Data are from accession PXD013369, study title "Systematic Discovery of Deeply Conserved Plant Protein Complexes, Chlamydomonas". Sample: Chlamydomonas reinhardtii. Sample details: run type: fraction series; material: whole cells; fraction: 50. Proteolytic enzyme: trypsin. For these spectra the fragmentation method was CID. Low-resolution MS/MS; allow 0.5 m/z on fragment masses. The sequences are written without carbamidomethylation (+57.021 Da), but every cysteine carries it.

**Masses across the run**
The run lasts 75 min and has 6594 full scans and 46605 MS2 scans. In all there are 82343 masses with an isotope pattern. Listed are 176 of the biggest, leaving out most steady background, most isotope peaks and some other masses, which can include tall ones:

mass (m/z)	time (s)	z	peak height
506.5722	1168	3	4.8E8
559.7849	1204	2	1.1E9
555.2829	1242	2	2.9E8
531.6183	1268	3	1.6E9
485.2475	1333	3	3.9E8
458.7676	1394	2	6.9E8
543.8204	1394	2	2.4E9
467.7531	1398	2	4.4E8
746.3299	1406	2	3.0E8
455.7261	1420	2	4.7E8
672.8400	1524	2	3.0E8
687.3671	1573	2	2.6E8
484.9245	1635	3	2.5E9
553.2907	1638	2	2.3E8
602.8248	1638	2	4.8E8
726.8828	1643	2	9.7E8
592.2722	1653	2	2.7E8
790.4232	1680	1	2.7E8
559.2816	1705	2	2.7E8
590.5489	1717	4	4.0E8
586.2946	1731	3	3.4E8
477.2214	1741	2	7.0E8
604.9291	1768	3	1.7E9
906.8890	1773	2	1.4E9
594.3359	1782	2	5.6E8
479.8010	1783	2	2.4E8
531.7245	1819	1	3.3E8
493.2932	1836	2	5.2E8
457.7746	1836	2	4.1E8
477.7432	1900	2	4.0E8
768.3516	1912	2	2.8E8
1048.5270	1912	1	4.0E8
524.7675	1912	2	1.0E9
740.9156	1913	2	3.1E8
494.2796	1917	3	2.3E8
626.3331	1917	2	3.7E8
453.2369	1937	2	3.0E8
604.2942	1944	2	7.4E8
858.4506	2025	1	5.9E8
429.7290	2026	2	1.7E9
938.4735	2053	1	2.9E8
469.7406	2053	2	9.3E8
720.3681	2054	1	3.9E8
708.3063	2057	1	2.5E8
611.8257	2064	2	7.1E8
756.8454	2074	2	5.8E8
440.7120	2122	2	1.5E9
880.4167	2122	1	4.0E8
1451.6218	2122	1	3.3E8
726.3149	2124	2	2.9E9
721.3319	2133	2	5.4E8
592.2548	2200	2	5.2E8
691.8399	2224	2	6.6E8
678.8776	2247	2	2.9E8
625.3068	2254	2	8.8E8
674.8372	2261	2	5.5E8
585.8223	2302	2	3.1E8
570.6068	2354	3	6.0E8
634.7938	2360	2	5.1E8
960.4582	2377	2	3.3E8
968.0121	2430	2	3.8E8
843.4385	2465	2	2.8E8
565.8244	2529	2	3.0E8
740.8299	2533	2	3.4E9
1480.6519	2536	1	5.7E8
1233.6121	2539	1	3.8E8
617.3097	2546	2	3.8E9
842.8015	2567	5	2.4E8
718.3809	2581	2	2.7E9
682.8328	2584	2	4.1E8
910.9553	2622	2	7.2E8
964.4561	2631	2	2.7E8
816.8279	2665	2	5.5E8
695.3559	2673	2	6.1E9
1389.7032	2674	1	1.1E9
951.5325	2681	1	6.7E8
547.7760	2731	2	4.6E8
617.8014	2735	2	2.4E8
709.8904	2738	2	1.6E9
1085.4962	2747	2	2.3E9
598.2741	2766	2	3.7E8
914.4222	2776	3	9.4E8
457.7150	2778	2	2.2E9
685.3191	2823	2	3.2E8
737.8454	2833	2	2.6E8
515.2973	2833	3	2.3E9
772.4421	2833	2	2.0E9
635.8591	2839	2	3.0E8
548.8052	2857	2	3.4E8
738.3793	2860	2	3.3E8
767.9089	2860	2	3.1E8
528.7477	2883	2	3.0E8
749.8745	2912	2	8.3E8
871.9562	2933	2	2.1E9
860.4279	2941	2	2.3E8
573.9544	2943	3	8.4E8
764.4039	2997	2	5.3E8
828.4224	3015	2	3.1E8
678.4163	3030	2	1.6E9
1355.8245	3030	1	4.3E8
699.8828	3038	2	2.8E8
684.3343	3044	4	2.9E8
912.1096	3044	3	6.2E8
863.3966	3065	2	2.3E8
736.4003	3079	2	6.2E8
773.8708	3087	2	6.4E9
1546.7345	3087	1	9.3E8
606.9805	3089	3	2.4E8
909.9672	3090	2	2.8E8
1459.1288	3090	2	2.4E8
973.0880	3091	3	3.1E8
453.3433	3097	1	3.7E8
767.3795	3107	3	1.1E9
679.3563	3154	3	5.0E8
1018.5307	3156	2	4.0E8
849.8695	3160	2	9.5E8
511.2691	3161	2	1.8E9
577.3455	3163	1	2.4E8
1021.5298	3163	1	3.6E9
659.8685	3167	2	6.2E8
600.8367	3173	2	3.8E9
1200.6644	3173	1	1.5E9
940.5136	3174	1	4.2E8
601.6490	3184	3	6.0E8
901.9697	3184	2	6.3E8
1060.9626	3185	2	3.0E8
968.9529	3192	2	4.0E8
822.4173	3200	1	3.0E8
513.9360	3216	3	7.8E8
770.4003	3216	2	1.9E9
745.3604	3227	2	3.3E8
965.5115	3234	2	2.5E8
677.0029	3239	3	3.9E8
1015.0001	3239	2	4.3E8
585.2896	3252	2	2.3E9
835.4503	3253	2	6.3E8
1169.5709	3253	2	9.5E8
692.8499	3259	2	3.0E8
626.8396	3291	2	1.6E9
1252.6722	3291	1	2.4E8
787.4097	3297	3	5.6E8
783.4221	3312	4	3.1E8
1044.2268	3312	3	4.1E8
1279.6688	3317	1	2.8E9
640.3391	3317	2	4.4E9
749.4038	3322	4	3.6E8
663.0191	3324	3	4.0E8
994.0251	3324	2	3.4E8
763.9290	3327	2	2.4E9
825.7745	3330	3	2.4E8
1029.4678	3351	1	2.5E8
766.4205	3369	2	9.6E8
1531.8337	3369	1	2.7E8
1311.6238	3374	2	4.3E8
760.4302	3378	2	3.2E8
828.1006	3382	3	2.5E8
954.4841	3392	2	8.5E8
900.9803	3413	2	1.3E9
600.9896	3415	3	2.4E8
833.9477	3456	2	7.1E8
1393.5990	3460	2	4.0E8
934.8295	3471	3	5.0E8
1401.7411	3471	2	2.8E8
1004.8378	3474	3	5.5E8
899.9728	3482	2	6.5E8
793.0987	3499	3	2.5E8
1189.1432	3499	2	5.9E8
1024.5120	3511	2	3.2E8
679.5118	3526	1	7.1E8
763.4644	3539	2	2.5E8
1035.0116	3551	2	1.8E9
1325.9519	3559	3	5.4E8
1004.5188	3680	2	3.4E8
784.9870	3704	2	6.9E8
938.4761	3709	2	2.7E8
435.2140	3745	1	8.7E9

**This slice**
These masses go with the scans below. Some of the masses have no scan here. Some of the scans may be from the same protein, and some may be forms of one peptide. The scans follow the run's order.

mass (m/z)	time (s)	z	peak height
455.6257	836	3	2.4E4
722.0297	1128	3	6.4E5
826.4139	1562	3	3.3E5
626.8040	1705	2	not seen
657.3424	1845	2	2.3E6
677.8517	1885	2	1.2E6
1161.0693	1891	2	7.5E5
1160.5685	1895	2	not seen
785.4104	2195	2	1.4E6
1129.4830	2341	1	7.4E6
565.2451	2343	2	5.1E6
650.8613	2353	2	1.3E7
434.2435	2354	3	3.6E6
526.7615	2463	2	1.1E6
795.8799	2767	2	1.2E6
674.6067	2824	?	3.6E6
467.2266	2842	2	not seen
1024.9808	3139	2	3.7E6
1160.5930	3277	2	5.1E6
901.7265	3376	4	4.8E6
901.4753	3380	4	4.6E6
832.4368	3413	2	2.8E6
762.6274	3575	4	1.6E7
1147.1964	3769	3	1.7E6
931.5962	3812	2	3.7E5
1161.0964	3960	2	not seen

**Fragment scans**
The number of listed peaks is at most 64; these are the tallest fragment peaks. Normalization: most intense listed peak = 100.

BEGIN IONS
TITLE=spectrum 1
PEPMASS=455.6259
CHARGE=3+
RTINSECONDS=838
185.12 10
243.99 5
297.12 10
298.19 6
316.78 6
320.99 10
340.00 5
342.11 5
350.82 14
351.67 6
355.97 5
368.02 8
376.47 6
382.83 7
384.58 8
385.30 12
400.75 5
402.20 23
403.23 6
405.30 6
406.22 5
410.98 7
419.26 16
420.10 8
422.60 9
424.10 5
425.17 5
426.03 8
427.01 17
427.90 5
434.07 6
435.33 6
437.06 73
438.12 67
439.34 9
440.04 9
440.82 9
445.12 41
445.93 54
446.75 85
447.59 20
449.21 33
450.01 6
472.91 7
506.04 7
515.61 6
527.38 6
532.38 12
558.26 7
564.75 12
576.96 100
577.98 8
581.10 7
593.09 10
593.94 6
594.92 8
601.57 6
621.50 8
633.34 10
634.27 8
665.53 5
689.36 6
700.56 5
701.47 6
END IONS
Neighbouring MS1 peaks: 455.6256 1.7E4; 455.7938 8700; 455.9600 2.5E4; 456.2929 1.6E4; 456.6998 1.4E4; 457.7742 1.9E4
Sequences that fit:
1. VLVKPKPAAAATAK, probability 35%
Protein: Splicing factor YJU2 (CHLRE_17g741100v5, A0A2K3CRS2), if the peptide is right
Matched peaks: y(6) at 532.38, y(8) +PA at 700.56, y(8)++ at 350.82, y(11)++ +KPK at 527.38, y(12)++ +V at 576.96, y(12)+++ at 385.30, y(13)++ +L at 633.34, b(6) at 665.53, a(2) at 185.12

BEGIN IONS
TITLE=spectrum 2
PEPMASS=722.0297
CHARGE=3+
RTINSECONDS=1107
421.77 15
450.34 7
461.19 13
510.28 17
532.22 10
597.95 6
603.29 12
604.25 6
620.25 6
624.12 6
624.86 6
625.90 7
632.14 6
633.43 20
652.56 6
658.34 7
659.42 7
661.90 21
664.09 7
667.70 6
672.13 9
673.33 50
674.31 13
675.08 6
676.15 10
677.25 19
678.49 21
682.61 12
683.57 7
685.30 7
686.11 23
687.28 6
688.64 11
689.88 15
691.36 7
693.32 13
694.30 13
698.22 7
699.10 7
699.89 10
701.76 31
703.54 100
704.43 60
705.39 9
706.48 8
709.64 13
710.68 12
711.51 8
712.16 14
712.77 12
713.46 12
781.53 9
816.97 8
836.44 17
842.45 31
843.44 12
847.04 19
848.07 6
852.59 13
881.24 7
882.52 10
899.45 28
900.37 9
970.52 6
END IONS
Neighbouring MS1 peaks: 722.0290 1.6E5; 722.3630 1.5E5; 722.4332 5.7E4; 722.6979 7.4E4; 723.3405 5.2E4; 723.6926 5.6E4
Sequences that fit:
1. AEAEAGGKPASGPAAGPAAAAGSAAR, probability 90%
Protein: Splicing factor YJU2 (CHLRE_17g741100v5, A0A2K3CRS2)
Matched peaks: y(5) at 461.19, y(6) +A at 532.22, y(7) +A at 603.29, y(10) +PAA at 842.45, y(11) +G at 899.45, y(12) +A at 970.52, y(17)++ at 677.25, y(21)++ at 847.04, b(14)++ at 597.95, b(16)++ +AG at 661.90, b(20)++ at 816.97, b(21)++ +A at 852.59, b(17)-H2O++ or b(17)-NH3++ at 701.76, y(22)++ or b(10) at 882.52, y(7) M+1 at 604.25, y(10) M+1 at 843.44, y(11) M+1 at 900.37

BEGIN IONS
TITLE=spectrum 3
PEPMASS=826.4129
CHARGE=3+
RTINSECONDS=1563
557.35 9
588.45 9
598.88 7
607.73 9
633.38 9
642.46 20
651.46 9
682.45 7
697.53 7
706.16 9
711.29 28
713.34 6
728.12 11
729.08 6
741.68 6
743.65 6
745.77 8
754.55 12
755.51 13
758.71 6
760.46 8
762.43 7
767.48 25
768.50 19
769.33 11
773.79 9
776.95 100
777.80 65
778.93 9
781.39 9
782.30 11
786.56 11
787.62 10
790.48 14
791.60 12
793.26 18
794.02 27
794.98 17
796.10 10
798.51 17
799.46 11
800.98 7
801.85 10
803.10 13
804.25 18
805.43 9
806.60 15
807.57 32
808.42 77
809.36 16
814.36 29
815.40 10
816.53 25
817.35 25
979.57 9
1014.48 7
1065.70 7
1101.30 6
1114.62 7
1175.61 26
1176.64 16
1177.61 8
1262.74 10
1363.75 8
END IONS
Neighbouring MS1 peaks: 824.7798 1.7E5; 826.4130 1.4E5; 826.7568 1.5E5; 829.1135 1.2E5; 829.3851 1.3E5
Sequences that fit:
1. RATAAAEASGGAVTSPSSSANLTAAEK as its M+1 isotope, probability 90%
Protein: SET domain-containing protein (CHLRE_08g367350v5, A0A2K3DGZ7)
Matched peaks: y(12) at 1175.61, y(12)++ at 588.45, y(13) +S at 1262.74, y(14) +T at 1363.75, y(14)++ at 682.45, y(16)++ +AV at 767.48, b(12) at 1014.48, b(13)++ +V at 557.35, b(14)++ +T at 607.73, b(15)++ +S at 651.46, b(17)++ +PS at 743.65, b(22)++ at 979.57, b(25)++ +TAA at 1101.30, b(14)-H2O++ at 598.88, b(15)-H2O++ at 642.46, y(12) M+1 at 1176.64

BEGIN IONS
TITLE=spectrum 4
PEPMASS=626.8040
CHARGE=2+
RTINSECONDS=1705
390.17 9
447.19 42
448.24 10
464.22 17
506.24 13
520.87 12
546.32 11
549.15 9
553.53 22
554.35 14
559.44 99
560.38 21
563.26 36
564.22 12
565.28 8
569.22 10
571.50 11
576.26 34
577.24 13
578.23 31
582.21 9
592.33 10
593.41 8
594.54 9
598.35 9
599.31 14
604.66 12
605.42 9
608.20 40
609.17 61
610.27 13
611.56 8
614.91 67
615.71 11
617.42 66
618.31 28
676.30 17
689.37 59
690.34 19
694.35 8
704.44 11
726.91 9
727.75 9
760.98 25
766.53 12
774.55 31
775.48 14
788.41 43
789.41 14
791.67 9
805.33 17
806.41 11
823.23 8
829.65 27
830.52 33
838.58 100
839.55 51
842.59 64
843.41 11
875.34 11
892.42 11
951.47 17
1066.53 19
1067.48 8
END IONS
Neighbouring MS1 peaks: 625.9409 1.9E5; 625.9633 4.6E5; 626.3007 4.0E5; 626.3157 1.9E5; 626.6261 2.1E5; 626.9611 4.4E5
Sequences that fit:
1. NADYVLEGGASR as its M+1 isotope, probability 99%
Protein: Splicing factor YJU2 (CHLRE_17g741100v5, A0A2K3CRS2)
Matched peaks: y(4) at 390.17, y(5) +G at 447.19, y(6) +E at 576.26, y(7) +L at 689.37, y(8) +V at 788.41, y(9) +Y at 951.47, y(10) +D at 1066.53, y(11)++ +A at 569.22, b(4) at 464.22, b(5) +V at 563.26, b(6) +L at 676.30, b(7) +E at 805.33, p-H2O++ at 617.42, y(5) M+1 at 448.24, b(5) M+1 at 564.22, y(6) M+1 at 577.24, y(7) M+1 at 690.34, y(8) M+1 at 789.41, b(7) M+1 at 806.41, y(10) M+1 at 1067.48

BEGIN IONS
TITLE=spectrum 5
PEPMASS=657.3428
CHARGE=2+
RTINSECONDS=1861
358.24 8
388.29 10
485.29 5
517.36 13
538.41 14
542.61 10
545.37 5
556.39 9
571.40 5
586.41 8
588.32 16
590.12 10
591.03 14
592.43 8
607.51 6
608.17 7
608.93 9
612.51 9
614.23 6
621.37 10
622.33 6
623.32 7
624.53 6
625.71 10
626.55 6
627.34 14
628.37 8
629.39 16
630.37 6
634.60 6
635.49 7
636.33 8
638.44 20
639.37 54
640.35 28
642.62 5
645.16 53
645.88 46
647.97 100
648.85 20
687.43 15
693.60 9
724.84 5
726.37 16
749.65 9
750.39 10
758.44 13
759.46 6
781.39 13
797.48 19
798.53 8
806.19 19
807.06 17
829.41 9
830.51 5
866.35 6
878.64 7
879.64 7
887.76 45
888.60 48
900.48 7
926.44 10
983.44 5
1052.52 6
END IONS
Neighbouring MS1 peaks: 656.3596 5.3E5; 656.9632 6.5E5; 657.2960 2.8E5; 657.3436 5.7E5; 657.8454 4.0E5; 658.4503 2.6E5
Sequences that fit:
1. AAAEAAAAVAEGGVR, probability 99%
Protein: tRNA pseudouridine(55) synthase (CHLRE_12g506900v5, A0A2K3D2W1)
Matched peaks: y(4) at 388.29, y(5) +E at 517.36, y(6) +A at 588.32, y(7) +V at 687.43, y(8) +A at 758.44, y(9) +A at 829.41, y(10) +A at 900.48, y(13)++ +AEA at 586.41, b(6) at 485.29, b(7) +A at 556.39, b(8) +A at 627.34, b(9) +V at 726.37, b(10) +A at 797.48, b(11) +E at 926.44, b(12) +G at 983.44, y(6)-NH3 at 571.40, p-H2O++ at 647.97, b(8) M+1 at 628.37, y(8) M+1 at 759.46, b(10) M+1 at 798.53, y(9) M+1 at 830.51

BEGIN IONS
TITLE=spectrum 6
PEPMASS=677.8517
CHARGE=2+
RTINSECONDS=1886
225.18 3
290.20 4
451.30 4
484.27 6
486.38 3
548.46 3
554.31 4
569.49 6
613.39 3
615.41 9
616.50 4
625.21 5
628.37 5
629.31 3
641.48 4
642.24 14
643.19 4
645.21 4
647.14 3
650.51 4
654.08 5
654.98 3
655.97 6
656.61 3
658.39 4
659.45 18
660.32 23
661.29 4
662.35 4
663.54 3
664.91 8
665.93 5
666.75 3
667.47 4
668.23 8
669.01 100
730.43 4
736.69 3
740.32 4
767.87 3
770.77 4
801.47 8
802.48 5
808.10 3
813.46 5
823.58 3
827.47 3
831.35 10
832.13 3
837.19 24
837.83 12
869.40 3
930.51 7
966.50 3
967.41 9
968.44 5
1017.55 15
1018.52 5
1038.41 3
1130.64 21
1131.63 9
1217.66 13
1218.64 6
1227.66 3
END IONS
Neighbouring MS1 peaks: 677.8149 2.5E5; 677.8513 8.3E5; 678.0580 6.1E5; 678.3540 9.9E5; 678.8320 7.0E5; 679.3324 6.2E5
Sequences that fit:
1. HSLSEADEVVLR, probability 99%
Protein: Uncharacterized protein (CHLRE_12g535700v5, A0A2K3D554)
Matched peaks: y(4) at 486.38, y(5) +E at 615.41, y(6) +D at 730.43, y(7) +A at 801.47, y(8) +E at 930.51, y(9) +S at 1017.55, y(10) +L at 1130.64, y(11) +S at 1217.66, b(2) +HS at 225.18, b(5) +LSE at 554.31, b(7) +AD at 740.32, b(8) +E at 869.40, b(9) +V at 968.44, p-H2O++ at 669.01, y(5) M+1 at 616.50, y(7) M+1 at 802.48, y(9) M+1 at 1018.52, y(10) M+1 at 1131.63, y(11) M+1 at 1218.64

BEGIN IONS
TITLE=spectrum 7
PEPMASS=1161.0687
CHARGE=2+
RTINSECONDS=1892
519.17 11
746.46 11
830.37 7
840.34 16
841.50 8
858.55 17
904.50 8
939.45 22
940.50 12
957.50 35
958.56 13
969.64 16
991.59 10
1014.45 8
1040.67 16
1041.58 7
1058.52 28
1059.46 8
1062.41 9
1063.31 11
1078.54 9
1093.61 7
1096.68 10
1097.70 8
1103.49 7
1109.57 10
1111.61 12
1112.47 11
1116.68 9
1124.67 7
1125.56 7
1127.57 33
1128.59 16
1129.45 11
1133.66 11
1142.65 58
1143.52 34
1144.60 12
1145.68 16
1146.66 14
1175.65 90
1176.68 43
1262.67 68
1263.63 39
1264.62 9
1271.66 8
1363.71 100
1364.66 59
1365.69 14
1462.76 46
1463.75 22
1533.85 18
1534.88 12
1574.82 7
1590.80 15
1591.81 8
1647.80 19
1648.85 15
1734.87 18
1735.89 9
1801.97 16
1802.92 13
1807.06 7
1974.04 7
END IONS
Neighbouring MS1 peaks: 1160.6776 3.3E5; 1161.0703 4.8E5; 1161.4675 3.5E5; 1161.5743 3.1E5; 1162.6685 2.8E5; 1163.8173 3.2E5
Sequences that fit:
1. ATAAAEASGGAVTSPSSSANLTAAEK as its M+1 isotope, probability 99%
Protein: SET domain-containing protein (CHLRE_08g367350v5, A0A2K3DGZ7)
Matched peaks: y(5) at 519.17, y(7) +NL at 746.46, y(9) +SA at 904.50, y(10) +S at 991.59, y(11) +S at 1078.54, y(12) +P at 1175.65, y(13) +S at 1262.67, y(14) +T at 1363.71, y(15) +V at 1462.76, y(16) +A at 1533.85, y(17) +G at 1590.80, y(18) +G at 1647.80, y(19) +S at 1734.87, b(11) at 858.55, b(12) +V at 957.50, b(13) +T at 1058.52, b(14) +S at 1145.68, b(19) at 1574.82, b(21) +NL at 1801.97, b(23) +TA at 1974.04, b(11)-H2O at 840.34, b(12)-H2O at 939.45, b(14)-H2O at 1127.57, a(11) at 830.37, b(11)-H2O M+1 at 841.50, b(12)-H2O M+1 at 940.50, b(12) M+1 at 958.56, b(13) M+1 at 1059.46, b(14)-H2O M+1 at 1128.59, b(14) M+1 at 1146.66, y(12) M+1 at 1176.68, y(13) M+1 at 1263.63, y(14) M+1 at 1364.66, y(15) M+1 at 1463.75, y(16) M+1 at 1534.88, y(17) M+1 at 1591.81, y(18) M+1 at 1648.85, y(19) M+1 at 1735.89, b(21) M+1 at 1802.92

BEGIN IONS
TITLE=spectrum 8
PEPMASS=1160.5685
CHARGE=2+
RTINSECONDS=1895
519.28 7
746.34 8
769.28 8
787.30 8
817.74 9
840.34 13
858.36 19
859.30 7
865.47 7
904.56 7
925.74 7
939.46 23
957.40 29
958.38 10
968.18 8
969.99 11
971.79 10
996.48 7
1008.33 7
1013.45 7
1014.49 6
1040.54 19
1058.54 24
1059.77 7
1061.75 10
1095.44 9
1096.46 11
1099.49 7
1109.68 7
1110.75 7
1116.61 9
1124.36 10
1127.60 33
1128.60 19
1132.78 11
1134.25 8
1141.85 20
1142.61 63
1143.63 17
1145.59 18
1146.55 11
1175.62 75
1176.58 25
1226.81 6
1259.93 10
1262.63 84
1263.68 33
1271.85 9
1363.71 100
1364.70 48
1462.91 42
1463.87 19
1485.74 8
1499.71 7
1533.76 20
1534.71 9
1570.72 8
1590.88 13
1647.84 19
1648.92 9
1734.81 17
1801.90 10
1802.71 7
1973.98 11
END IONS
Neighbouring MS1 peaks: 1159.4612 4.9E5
Sequences that fit:
1. ATAAAEASGGAVTSPSSSANLTAAEK, probability 99%
Protein: SET domain-containing protein (CHLRE_08g367350v5, A0A2K3DGZ7)
Matched peaks: y(5) at 519.28, y(7) +NL at 746.34, y(9) +SA at 904.56, y(12) +PSS at 1175.62, y(13) +S at 1262.63, y(14) +T at 1363.71, y(15) +V at 1462.91, y(16) +A at 1533.76, y(17) +G at 1590.88, y(18) +G at 1647.84, y(19) +S at 1734.81, y(21)++ +EA at 968.18, b(10) at 787.30, b(11) +A at 858.36, b(12) +V at 957.40, b(13) +T at 1058.54, b(14) +S at 1145.59, b(21) at 1801.90, b(23) +TA at 1973.98, b(10)-H2O at 769.28, b(11)-H2O at 840.34, b(12)-H2O at 939.46, b(13)-H2O at 1040.54, b(14)-H2O at 1127.60, b(18)-H2O at 1485.74, b(11) M+1 at 859.30, b(12) M+1 at 958.38, b(14)-H2O M+1 at 1128.60, b(14) M+1 at 1146.55, y(12) M+1 at 1176.58, y(13) M+1 at 1263.68, y(14) M+1 at 1364.70, y(15) M+1 at 1463.87, y(16) M+1 at 1534.71, y(18) M+1 at 1648.92, b(21) M+1 at 1802.71

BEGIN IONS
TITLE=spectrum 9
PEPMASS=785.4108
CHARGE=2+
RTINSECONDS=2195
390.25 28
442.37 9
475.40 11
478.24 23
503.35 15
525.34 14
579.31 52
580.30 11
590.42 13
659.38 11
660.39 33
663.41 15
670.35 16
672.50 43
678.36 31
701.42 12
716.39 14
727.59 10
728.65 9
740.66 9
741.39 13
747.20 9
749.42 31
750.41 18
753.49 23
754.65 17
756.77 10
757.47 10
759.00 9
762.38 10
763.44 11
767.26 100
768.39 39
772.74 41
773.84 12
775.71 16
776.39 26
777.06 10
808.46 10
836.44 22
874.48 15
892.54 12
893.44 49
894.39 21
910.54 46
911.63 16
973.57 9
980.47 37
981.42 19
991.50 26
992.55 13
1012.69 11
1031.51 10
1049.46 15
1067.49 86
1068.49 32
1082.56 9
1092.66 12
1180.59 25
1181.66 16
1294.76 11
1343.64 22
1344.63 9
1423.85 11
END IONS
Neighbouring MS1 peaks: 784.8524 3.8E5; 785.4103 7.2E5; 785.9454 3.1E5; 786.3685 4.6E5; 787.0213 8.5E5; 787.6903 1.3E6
Sequences that fit:
1. IIYISSGSAVTSESR, probability 99%
Protein: Prolyl endopeptidase (CHLRE_17g697650v5, A0A2K3CNQ9)
Matched peaks: y(4) at 478.24, y(5) +T at 579.31, y(6) +V at 678.36, y(7) +A at 749.42, y(8) +S at 836.44, y(9) +G at 893.44, y(10) +S at 980.47, y(11) +S at 1067.49, y(12) +I at 1180.59, y(13) +Y at 1343.64, y(13)++ at 672.50, b(3) +IIY at 390.25, b(4) +I at 503.35, b(5) +S at 590.42, b(9) at 892.54, b(10) +V at 991.50, b(11) +T at 1092.66, y(11)-H2O at 1049.46, b(6)-H2O at 659.38, b(7)-H2O at 716.39, b(9)-H2O at 874.48, b(10)-H2O at 973.57, a(4) at 475.40, p-H2O++ at 776.39, y(5) M+1 at 580.30, y(7) M+1 at 750.41, y(9) M+1 at 894.39, y(10) M+1 at 981.42, b(10) M+1 at 992.55, y(11) M+1 at 1068.49, y(12) M+1 at 1181.66, y(13) M+1 at 1344.63

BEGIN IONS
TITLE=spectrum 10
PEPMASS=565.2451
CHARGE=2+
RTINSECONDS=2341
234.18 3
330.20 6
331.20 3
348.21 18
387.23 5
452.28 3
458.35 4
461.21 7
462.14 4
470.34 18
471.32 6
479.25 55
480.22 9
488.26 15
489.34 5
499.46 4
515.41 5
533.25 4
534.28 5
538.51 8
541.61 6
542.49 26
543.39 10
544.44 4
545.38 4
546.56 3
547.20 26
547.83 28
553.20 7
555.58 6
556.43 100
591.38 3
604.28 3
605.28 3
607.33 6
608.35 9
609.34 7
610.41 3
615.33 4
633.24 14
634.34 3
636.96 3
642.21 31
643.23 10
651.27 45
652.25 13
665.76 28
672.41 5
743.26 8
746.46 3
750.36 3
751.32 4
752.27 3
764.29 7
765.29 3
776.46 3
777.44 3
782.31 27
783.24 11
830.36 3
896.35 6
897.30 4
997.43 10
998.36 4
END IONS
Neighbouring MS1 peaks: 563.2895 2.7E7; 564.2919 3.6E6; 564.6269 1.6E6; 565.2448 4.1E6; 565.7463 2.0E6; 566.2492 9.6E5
Sequences that fit:
1. IDASTYMNTN, probability 99%
Protein: RNA helicase (CHLRE_17g719000v5, A8JIJ1)
Matched peaks: y(2) +TN at 234.18, y(3) +N at 348.21, y(4) +M at 479.25, y(5) +Y at 642.21, y(6) +T at 743.26, y(7) +S at 830.36, b(4) at 387.23, b(5) +T at 488.26, b(6) +Y at 651.27, b(7) +M at 782.31, b(8) +N at 896.35, b(9) +T at 997.43, y(3)-H2O at 330.20, y(4)-H2O at 461.21, b(5)-H2O at 470.34, b(6)-H2O at 633.24, b(7)-H2O at 764.29, p-H2O++ at 556.43, b(5)-H2O M+1 at 471.32, y(4) M+1 at 480.22, b(5) M+1 at 489.34, b(6)-H2O M+1 at 634.34, y(5) M+1 at 643.23, b(6) M+1 at 652.25, b(7)-H2O M+1 at 765.29, b(7) M+1 at 783.24, b(8) M+1 at 897.30

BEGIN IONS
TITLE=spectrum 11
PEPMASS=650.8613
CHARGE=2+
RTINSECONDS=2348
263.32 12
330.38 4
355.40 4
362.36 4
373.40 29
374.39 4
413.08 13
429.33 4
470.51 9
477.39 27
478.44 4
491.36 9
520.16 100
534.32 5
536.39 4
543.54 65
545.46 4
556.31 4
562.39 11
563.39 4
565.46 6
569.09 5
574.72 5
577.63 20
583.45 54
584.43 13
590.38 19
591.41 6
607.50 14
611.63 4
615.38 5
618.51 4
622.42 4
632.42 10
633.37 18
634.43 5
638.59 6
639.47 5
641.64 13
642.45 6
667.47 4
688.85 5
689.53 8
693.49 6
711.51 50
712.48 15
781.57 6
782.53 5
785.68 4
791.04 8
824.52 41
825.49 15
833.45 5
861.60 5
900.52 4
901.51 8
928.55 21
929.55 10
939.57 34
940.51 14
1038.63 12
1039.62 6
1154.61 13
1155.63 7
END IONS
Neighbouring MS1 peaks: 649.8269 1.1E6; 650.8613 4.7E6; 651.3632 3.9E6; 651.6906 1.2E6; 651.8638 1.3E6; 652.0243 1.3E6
Sequences that fit:
1. FDVDIKPLPEK, probability 99%
Protein: RNA helicase (CHLRE_17g719000v5, A8JIJ1)
Matched peaks: y(3) +PEK at 373.40, y(5) +PL at 583.45, y(6) +K at 711.51, y(7) +I at 824.52, y(7)++ at 413.08, y(8) +D at 939.57, y(8)++ at 470.51, y(9) +V at 1038.63, y(9)++ at 520.16, y(10)++ +D at 577.63, b(2) +FD at 263.32, b(3) +V at 362.36, b(4) +D at 477.39, b(5) +I at 590.38, b(8) +KPL at 928.55, b(10) +PE at 1154.61, y(3)-H2O at 355.40, y(5)-H2O at 565.46, y(6)-H2O at 693.49, a(5) at 562.39, y(3) M+1 at 374.39, b(4) M+1 at 478.44, y(5) M+1 at 584.43, b(5) M+1 at 591.41, y(6) M+1 at 712.48, y(7) M+1 at 825.49, b(8) M+1 at 929.55, y(8) M+1 at 940.51, y(9) M+1 at 1039.62, b(10) M+1 at 1155.63

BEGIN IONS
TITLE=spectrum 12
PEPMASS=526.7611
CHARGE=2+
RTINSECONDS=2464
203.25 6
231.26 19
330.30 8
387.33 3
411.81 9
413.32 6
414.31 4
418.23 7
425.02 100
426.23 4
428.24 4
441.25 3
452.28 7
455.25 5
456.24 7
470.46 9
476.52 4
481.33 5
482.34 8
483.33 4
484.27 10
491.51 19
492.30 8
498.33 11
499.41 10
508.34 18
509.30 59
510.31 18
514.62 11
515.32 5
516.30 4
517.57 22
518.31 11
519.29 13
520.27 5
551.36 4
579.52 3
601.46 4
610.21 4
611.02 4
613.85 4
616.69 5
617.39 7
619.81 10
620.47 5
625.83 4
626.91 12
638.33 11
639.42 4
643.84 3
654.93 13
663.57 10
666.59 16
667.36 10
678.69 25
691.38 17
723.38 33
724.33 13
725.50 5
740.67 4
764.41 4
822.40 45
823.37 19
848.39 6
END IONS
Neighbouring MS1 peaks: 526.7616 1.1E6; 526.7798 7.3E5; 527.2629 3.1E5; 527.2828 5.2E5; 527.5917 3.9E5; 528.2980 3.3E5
Sequences that fit:
1. TEVGFTGWR, probability 99%
Protein: Alpha-amylase (CHLRE_08g384750v5, A0A2K3DIB0)
Matched peaks: y(3) +GWR at 418.23, y(4) +T at 519.29, y(6) +GF at 723.38, y(7) +V at 822.40, y(7)++ at 411.81, b(2) +TE at 231.26, b(3) +V at 330.30, b(4) +G at 387.33, b(6)-H2O at 617.39, p-H2O++ at 517.57, y(4) M+1 at 520.27, y(6) M+1 at 724.33, y(7) M+1 at 823.37

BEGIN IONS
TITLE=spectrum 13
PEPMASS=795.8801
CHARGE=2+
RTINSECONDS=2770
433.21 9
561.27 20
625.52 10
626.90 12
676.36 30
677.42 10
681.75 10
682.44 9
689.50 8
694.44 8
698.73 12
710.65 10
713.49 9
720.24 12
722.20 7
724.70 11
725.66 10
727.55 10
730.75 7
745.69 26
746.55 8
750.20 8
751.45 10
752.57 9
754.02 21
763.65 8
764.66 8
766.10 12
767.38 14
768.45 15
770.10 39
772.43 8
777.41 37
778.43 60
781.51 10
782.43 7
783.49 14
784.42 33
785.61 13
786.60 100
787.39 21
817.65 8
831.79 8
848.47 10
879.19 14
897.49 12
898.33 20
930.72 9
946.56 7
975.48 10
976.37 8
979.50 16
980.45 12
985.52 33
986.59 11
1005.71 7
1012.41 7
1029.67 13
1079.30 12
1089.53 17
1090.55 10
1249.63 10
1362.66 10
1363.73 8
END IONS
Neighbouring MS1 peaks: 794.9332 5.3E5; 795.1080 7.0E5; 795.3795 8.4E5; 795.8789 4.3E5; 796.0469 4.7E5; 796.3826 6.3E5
Sequences that fit:
1. QVLCNWLDQSNGR as its M+1 isotope, probability 99%
Protein: Alpha-amylase (CHLRE_08g384750v5, A0A2K3DIB0)
Matched peaks: y(4) at 433.21, y(5) +Q at 561.27, y(6) +D at 676.36, y(8) +WL at 975.48, y(9) +N at 1089.53, y(10) +C at 1249.63, y(10)++ at 625.52, y(11) +L at 1362.66, b(8) at 1029.67, y(7)-NH3 at 772.43, b(6)-H2O at 783.49, b(6)-NH3 at 784.42, b(7)-NH3 at 897.49, b(8)-NH3 at 1012.41, p-H2O++ at 786.60, y(6) M+1 at 677.42, b(6)-NH3 M+1 at 785.61, y(8) M+1 at 976.37, y(9) M+1 at 1090.55, y(11) M+1 at 1363.73

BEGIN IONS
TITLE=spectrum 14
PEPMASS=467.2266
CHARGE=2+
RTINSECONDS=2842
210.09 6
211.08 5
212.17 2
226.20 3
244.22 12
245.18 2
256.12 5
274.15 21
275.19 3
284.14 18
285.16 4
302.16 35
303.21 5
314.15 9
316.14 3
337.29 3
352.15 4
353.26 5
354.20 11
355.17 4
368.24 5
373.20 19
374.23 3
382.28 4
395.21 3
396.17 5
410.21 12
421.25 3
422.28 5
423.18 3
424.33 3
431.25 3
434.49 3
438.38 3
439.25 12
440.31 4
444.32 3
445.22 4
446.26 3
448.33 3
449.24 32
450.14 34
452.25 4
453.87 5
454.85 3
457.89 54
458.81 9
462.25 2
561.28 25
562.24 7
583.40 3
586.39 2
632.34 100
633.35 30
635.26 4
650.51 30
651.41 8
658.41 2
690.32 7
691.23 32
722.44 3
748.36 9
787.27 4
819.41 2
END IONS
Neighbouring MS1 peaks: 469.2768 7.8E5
Sequences that fit:
1. DWAVWEK, probability 98%
Protein: Alpha-amylase (CHLRE_08g384750v5, A0A2K3DIB0)
Matched peaks: y(3) +WEK at 462.25, y(4) +V at 561.28, y(5) +A at 632.34, b(2) +DW at 302.16, b(3) +A at 373.20, b(5) +VW at 658.41, b(6) +E at 787.27, y(3)-NH3 at 445.22, b(2)-H2O at 284.14, a(2) at 274.15, p-H2O++ at 457.89, b(3) M+1 at 374.23, y(4) M+1 at 562.24, y(5) M+1 at 633.35

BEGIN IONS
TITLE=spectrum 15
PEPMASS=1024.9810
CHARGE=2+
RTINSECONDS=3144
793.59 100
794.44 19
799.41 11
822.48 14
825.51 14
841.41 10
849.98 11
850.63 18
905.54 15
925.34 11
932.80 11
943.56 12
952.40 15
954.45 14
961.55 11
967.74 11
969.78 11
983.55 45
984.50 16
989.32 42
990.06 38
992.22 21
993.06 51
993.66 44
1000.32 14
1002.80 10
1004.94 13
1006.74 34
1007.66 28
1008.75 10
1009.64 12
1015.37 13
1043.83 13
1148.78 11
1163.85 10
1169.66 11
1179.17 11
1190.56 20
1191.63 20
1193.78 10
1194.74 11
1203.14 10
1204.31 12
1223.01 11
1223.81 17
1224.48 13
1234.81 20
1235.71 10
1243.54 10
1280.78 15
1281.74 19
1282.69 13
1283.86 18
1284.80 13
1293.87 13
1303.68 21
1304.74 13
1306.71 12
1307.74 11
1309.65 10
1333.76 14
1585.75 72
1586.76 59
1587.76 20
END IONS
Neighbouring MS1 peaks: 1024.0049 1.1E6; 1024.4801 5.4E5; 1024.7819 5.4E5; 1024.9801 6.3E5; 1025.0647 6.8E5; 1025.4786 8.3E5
Sequences that fit:
1. EGYLPGQLYDLDSEYGTK as its M+1 isotope, probability 35%
Protein: Alpha-amylase (CHLRE_08g384750v5, A0A2K3DIB0), if the peptide is right
Matched peaks: y(7) at 799.41, y(10) +YDL at 1190.56, y(11) +L at 1303.68, y(14) +PGQ at 1585.75, y(14)++ at 793.59, y(15)++ +L at 849.98, b(8)-NH3 at 841.41, p-H2O++ at 1015.37, y(11) M+1 at 1304.74, y(14) M+1 at 1586.76

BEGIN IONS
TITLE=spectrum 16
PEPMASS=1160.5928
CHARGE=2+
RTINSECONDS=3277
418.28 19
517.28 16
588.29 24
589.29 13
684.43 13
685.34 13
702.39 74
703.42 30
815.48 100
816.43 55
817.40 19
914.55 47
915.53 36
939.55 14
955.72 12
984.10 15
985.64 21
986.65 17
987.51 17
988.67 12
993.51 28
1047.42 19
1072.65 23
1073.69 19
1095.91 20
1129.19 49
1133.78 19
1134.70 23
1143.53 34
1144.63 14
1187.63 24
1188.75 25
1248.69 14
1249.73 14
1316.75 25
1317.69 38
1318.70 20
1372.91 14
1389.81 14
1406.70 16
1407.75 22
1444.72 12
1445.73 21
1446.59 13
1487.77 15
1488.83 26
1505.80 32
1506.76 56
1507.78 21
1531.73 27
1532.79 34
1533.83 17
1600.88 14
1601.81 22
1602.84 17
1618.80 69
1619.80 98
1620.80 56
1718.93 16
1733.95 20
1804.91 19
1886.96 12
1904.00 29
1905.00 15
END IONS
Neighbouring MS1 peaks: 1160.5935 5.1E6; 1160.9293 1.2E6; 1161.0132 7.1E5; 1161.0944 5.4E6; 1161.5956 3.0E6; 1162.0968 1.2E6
Sequences that fit:
1. GLAITFVSSQEDSAVLNAVQDR, probability 99%
Protein: RNA helicase (CHLRE_17g719000v5, A8JIJ1)
Matched peaks: y(3) +QDR at 418.28, y(4) +V at 517.28, y(5) +A at 588.29, y(6) +N at 702.39, y(7) +L at 815.48, y(8) +V at 914.55, y(9) +A at 985.64, y(10) +S at 1072.65, y(11) +D at 1187.63, y(12) +E at 1316.75, y(13) +Q at 1444.72, y(14) +S at 1531.73, y(15) +S at 1618.80, b(12) at 1248.69, b(14) +SA at 1406.70, b(15) +V at 1505.80, y(6)-NH3 at 685.34, b(7)-H2O at 684.43, b(13)-H2O at 1317.69, b(15)-H2O at 1487.77, b(15)-NH3 at 1488.83, b(16)-H2O at 1600.88, b(16)-NH3 or y(15)-NH3 at 1601.81, y(6) M+1 at 703.42, y(7) M+1 at 816.43, y(10) M+1 at 1073.69

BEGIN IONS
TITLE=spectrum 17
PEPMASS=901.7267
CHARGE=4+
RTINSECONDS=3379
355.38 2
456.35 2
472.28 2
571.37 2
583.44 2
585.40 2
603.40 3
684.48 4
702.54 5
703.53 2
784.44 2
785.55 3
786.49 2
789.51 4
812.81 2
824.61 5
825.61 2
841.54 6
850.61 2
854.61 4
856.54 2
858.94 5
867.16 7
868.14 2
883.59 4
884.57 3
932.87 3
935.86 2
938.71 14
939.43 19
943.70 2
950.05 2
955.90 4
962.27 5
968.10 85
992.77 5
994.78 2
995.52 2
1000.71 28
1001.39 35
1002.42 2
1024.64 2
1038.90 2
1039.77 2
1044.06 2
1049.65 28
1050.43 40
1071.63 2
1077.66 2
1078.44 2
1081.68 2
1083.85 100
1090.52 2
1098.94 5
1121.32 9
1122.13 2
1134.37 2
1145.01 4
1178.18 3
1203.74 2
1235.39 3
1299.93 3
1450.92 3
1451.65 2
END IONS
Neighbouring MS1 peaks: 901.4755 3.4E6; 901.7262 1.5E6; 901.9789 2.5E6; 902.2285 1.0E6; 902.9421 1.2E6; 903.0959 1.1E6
Sequences that fit:
1. GLAITFVSSQEDSAVLNAVQDRFDVDIKPLPEK as its M+2 isotope, probability 65%
2. GLAITFVSSQEDSAVLN[+0.9840]AVQDRFDVDIKPLPEK as its M+1 isotope, probability 25%
3. GLAITFVSSQEDSAVLNAVQ[+0.9840]DRFDVDIKPLPEK as its M+1 isotope, probability 5%
Protein: RNA helicase (CHLRE_17g719000v5, A8JIJ1)
Matched peaks under the best match: y(7) at 824.61, y(8) +D at 939.43, y(17)++ at 992.77, y(19)++ +VL at 1098.94, y(20)++ +A at 1134.37, y(22)++ +DS at 1235.39, y(23)++ +E at 1299.93, y(25)+++ +SQ at 938.71, y(26)++ +S at 1450.92, y(27)+++ +V at 1000.71, y(30)+++ +ITF at 1121.32, b(5) at 456.35, b(6) +F at 603.40, b(7) +V at 702.54, b(8) +S at 789.51, b(6)-H2O at 585.40, b(7)-H2O at 684.48, b(28)-H2O+++ at 1001.39, b(7) M+1 at 703.53, y(7) M+1 at 825.61

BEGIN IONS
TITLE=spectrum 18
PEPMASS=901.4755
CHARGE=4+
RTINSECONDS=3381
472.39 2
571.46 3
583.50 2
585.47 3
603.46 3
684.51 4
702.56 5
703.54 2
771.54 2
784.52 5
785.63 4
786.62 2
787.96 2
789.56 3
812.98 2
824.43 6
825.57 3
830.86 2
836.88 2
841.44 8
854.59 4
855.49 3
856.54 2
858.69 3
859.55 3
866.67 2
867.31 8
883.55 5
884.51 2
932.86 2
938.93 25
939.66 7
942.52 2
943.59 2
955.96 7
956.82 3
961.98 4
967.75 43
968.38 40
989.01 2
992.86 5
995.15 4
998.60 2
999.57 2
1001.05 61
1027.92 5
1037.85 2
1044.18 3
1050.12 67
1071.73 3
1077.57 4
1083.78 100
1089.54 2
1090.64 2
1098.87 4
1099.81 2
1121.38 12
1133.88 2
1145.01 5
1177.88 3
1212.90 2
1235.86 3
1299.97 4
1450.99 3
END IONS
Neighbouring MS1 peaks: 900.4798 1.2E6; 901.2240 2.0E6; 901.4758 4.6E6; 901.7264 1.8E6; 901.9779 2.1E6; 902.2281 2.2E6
Sequences that fit:
1. GLAITFVSSQEDSAVLNAVQDRFDVDIKPLPEK as its M+1 isotope, probability 85%
Protein: RNA helicase (CHLRE_17g719000v5, A8JIJ1)
Matched peaks: y(8) at 939.66, y(17)++ at 992.86, y(19)++ +VL at 1098.87, y(21)++ +SA at 1177.88, y(23)++ +ED at 1299.97, y(25)+++ +SQ at 938.93, y(26)++ +S at 1450.99, y(26)+++ at 967.75, y(30)+++ at 1121.38, b(6) at 603.46, b(7) +V at 702.56, b(8) +S at 789.56, b(17)++ at 867.31, y(14)-H2O++ at 841.44, b(6)-H2O at 585.47, b(7)-H2O at 684.51, b(7) M+1 at 703.54

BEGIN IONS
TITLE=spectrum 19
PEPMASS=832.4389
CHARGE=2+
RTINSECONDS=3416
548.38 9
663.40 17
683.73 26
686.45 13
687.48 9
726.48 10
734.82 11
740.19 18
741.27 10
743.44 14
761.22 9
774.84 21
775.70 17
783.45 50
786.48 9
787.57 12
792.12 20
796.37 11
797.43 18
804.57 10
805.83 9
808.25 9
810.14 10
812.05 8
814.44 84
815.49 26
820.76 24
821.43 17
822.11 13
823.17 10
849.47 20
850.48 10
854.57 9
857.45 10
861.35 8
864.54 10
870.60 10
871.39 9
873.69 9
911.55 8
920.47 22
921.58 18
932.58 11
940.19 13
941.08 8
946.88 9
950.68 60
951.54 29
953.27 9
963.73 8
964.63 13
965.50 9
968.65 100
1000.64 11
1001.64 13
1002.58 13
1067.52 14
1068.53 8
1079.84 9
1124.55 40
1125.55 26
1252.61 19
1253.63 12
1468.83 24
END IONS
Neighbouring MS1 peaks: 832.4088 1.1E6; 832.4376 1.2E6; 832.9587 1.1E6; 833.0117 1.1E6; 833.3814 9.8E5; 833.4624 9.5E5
Sequences that fit:
1. AILLQGFAWDSWQK as its M+1 isotope, probability 99%
Protein: Alpha-amylase (CHLRE_08g384750v5, A0A2K3DIB0)
Matched peaks: y(4) at 548.38, y(5) +D at 663.40, y(6) +W at 849.47, y(7) +A at 920.47, y(8) +F at 1067.52, y(9) +G at 1124.55, y(10) +Q at 1252.61, b(7) at 743.44, b(8) +A at 814.44, b(9) +W at 1000.64, b(7)-NH3 at 726.48, b(8) M+1 at 815.49, y(6) M+1 at 850.48, y(8) M+1 at 1068.53, y(9) M+1 at 1125.55, y(10) M+1 at 1253.63

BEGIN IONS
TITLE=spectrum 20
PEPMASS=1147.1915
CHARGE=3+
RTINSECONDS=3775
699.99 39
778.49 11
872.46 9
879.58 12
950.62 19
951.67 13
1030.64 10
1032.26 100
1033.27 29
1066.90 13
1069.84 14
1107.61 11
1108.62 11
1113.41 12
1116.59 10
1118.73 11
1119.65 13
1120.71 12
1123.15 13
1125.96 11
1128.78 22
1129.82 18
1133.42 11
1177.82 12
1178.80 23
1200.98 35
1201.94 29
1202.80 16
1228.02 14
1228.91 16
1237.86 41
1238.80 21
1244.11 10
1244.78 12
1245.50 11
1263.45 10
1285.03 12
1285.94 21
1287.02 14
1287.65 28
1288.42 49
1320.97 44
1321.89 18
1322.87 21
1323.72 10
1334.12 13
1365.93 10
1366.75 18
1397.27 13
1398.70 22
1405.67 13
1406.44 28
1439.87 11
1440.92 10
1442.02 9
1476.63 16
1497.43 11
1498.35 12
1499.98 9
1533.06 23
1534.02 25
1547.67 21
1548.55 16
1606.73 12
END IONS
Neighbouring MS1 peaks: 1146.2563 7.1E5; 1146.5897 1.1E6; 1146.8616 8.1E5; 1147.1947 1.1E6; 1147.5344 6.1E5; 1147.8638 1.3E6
Sequences that fit: none found

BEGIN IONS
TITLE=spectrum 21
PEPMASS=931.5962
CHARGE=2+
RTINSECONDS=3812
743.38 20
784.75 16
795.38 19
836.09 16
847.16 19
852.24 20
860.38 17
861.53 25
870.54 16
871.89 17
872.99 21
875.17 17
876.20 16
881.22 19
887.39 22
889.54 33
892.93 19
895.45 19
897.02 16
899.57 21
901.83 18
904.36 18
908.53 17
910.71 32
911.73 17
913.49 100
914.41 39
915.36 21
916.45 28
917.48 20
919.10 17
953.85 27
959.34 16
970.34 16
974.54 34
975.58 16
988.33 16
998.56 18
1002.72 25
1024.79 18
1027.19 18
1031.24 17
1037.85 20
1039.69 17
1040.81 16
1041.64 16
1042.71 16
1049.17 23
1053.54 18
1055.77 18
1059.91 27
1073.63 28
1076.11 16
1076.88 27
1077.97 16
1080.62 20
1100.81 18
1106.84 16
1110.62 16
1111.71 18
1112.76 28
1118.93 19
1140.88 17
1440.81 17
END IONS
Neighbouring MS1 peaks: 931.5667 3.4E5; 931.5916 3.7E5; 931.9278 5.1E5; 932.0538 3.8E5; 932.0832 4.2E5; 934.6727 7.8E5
Sequences that fit: none found

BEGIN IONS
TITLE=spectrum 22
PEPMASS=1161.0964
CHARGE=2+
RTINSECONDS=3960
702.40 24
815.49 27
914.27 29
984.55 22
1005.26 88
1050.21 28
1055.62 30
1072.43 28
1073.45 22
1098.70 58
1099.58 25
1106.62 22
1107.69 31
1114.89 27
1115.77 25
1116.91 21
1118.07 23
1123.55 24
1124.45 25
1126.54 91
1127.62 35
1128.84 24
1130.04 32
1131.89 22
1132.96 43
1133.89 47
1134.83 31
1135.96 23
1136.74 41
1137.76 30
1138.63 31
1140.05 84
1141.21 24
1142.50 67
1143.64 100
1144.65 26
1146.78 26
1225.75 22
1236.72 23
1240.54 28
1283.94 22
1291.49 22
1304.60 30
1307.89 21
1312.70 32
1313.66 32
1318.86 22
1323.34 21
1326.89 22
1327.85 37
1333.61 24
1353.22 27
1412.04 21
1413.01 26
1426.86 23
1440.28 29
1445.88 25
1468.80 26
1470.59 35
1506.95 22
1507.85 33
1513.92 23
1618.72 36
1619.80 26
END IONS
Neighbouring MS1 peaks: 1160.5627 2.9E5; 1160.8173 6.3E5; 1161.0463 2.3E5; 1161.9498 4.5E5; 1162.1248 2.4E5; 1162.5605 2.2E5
Sequences that fit:
1. GLAITFVSSQEDSAVLNAVQDR as its M+1 isotope, probability 50%
Protein: RNA helicase (CHLRE_17g719000v5, A8JIJ1), if the peptide is right
Matched peaks: y(7) at 815.49, y(8) +V at 914.27, y(10) +SA at 1072.43, y(15) at 1618.72, b(7) or y(6) at 702.40, y(10) M+1 at 1073.45, y(15) M+1 at 1619.80

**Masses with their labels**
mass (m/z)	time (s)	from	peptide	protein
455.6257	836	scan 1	VLVKPKPAAAATAK (only a guess)	Splicing factor YJU2 (A0A2K3CRS2), if the peptide is right
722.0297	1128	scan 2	AEAEAGGKPASGPAAGPAAAAGSAAR	Splicing factor YJU2 (A0A2K3CRS2)
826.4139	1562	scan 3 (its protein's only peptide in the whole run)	RATAAAEASGGAVTSPSSSANLTAAEK as its M+1 isotope	SET domain-containing protein (A0A2K3DGZ7) (rests on one peptide)
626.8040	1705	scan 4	NADYVLEGGASR as its M+1 isotope	Splicing factor YJU2 (A0A2K3CRS2)
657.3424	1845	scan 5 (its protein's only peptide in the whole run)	AAAEAAAAVAEGGVR	tRNA pseudouridine(55) synthase (A0A2K3D2W1) (rests on one peptide)
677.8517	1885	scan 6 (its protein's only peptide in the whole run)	HSLSEADEVVLR	Uncharacterized protein (A0A2K3D554) (rests on one peptide)
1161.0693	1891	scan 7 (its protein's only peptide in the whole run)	ATAAAEASGGAVTSPSSSANLTAAEK as its M+1 isotope	SET domain-containing protein (A0A2K3DGZ7) (rests on one peptide)
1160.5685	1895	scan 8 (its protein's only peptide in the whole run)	ATAAAEASGGAVTSPSSSANLTAAEK	SET domain-containing protein (A0A2K3DGZ7) (rests on one peptide)
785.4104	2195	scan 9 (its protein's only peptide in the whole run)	IIYISSGSAVTSESR	Prolyl endopeptidase (A0A2K3CNQ9) (rests on one peptide)
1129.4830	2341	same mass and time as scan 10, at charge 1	IDASTYMNTN	RNA helicase (A8JIJ1)
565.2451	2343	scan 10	IDASTYMNTN	RNA helicase (A8JIJ1)
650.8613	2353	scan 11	FDVDIKPLPEK	RNA helicase (A8JIJ1)
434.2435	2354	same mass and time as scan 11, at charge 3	FDVDIKPLPEK	RNA helicase (A8JIJ1)
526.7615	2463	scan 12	TEVGFTGWR	Alpha-amylase (A0A2K3DIB0)
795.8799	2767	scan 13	QVLCNWLDQSNGR as its M+1 isotope	Alpha-amylase (A0A2K3DIB0)
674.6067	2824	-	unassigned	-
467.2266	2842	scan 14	DWAVWEK	Alpha-amylase (A0A2K3DIB0)
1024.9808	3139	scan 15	EGYLPGQLYDLDSEYGTK as its M+1 isotope (only a guess)	Alpha-amylase (A0A2K3DIB0), if the peptide is right
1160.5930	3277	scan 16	GLAITFVSSQEDSAVLNAVQDR	RNA helicase (A8JIJ1)
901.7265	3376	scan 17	GLAITFVSSQEDSAVLNAVQDRFDVDIKPLPEK as its M+2 isotope (uncertain)	RNA helicase (A8JIJ1)
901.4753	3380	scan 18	GLAITFVSSQEDSAVLNAVQDRFDVDIKPLPEK as its M+1 isotope	RNA helicase (A8JIJ1)
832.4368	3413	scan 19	AILLQGFAWDSWQK as its M+1 isotope	Alpha-amylase (A0A2K3DIB0)
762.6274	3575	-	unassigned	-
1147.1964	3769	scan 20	unassigned	-
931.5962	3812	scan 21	unassigned	-
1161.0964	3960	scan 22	GLAITFVSSQEDSAVLNAVQDR as its M+1 isotope (only a guess)	RNA helicase (A8JIJ1), if the peptide is right

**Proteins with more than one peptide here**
- Scans 2 and 4: 2 peptides of Splicing factor YJU2 (CHLRE_17g741100v5, A0A2K3CRS2). These scans cover residues 95-106 and 284-309 of its 374 residues. Scan 1 may belong here too.
- Scans 3, 7 and 8: 2 peptides of SET domain-containing protein (CHLRE_08g367350v5, A0A2K3DGZ7). These scans cover residues 382-408 of its 531 residues.
- Scans 10, 11, 16, 17 and 18: 4 peptides of RNA helicase (CHLRE_17g719000v5, A8JIJ1). These scans cover residues 393-435 of its 435 residues. Scan 22 may belong here too.
- Scans 12, 13, 14 and 19: 4 peptides of Alpha-amylase (CHLRE_08g384750v5, A0A2K3DIB0). These scans cover residues 93-106, 261-269, 319-331 and 493-499 of its 501 residues. Scan 15 may belong here too.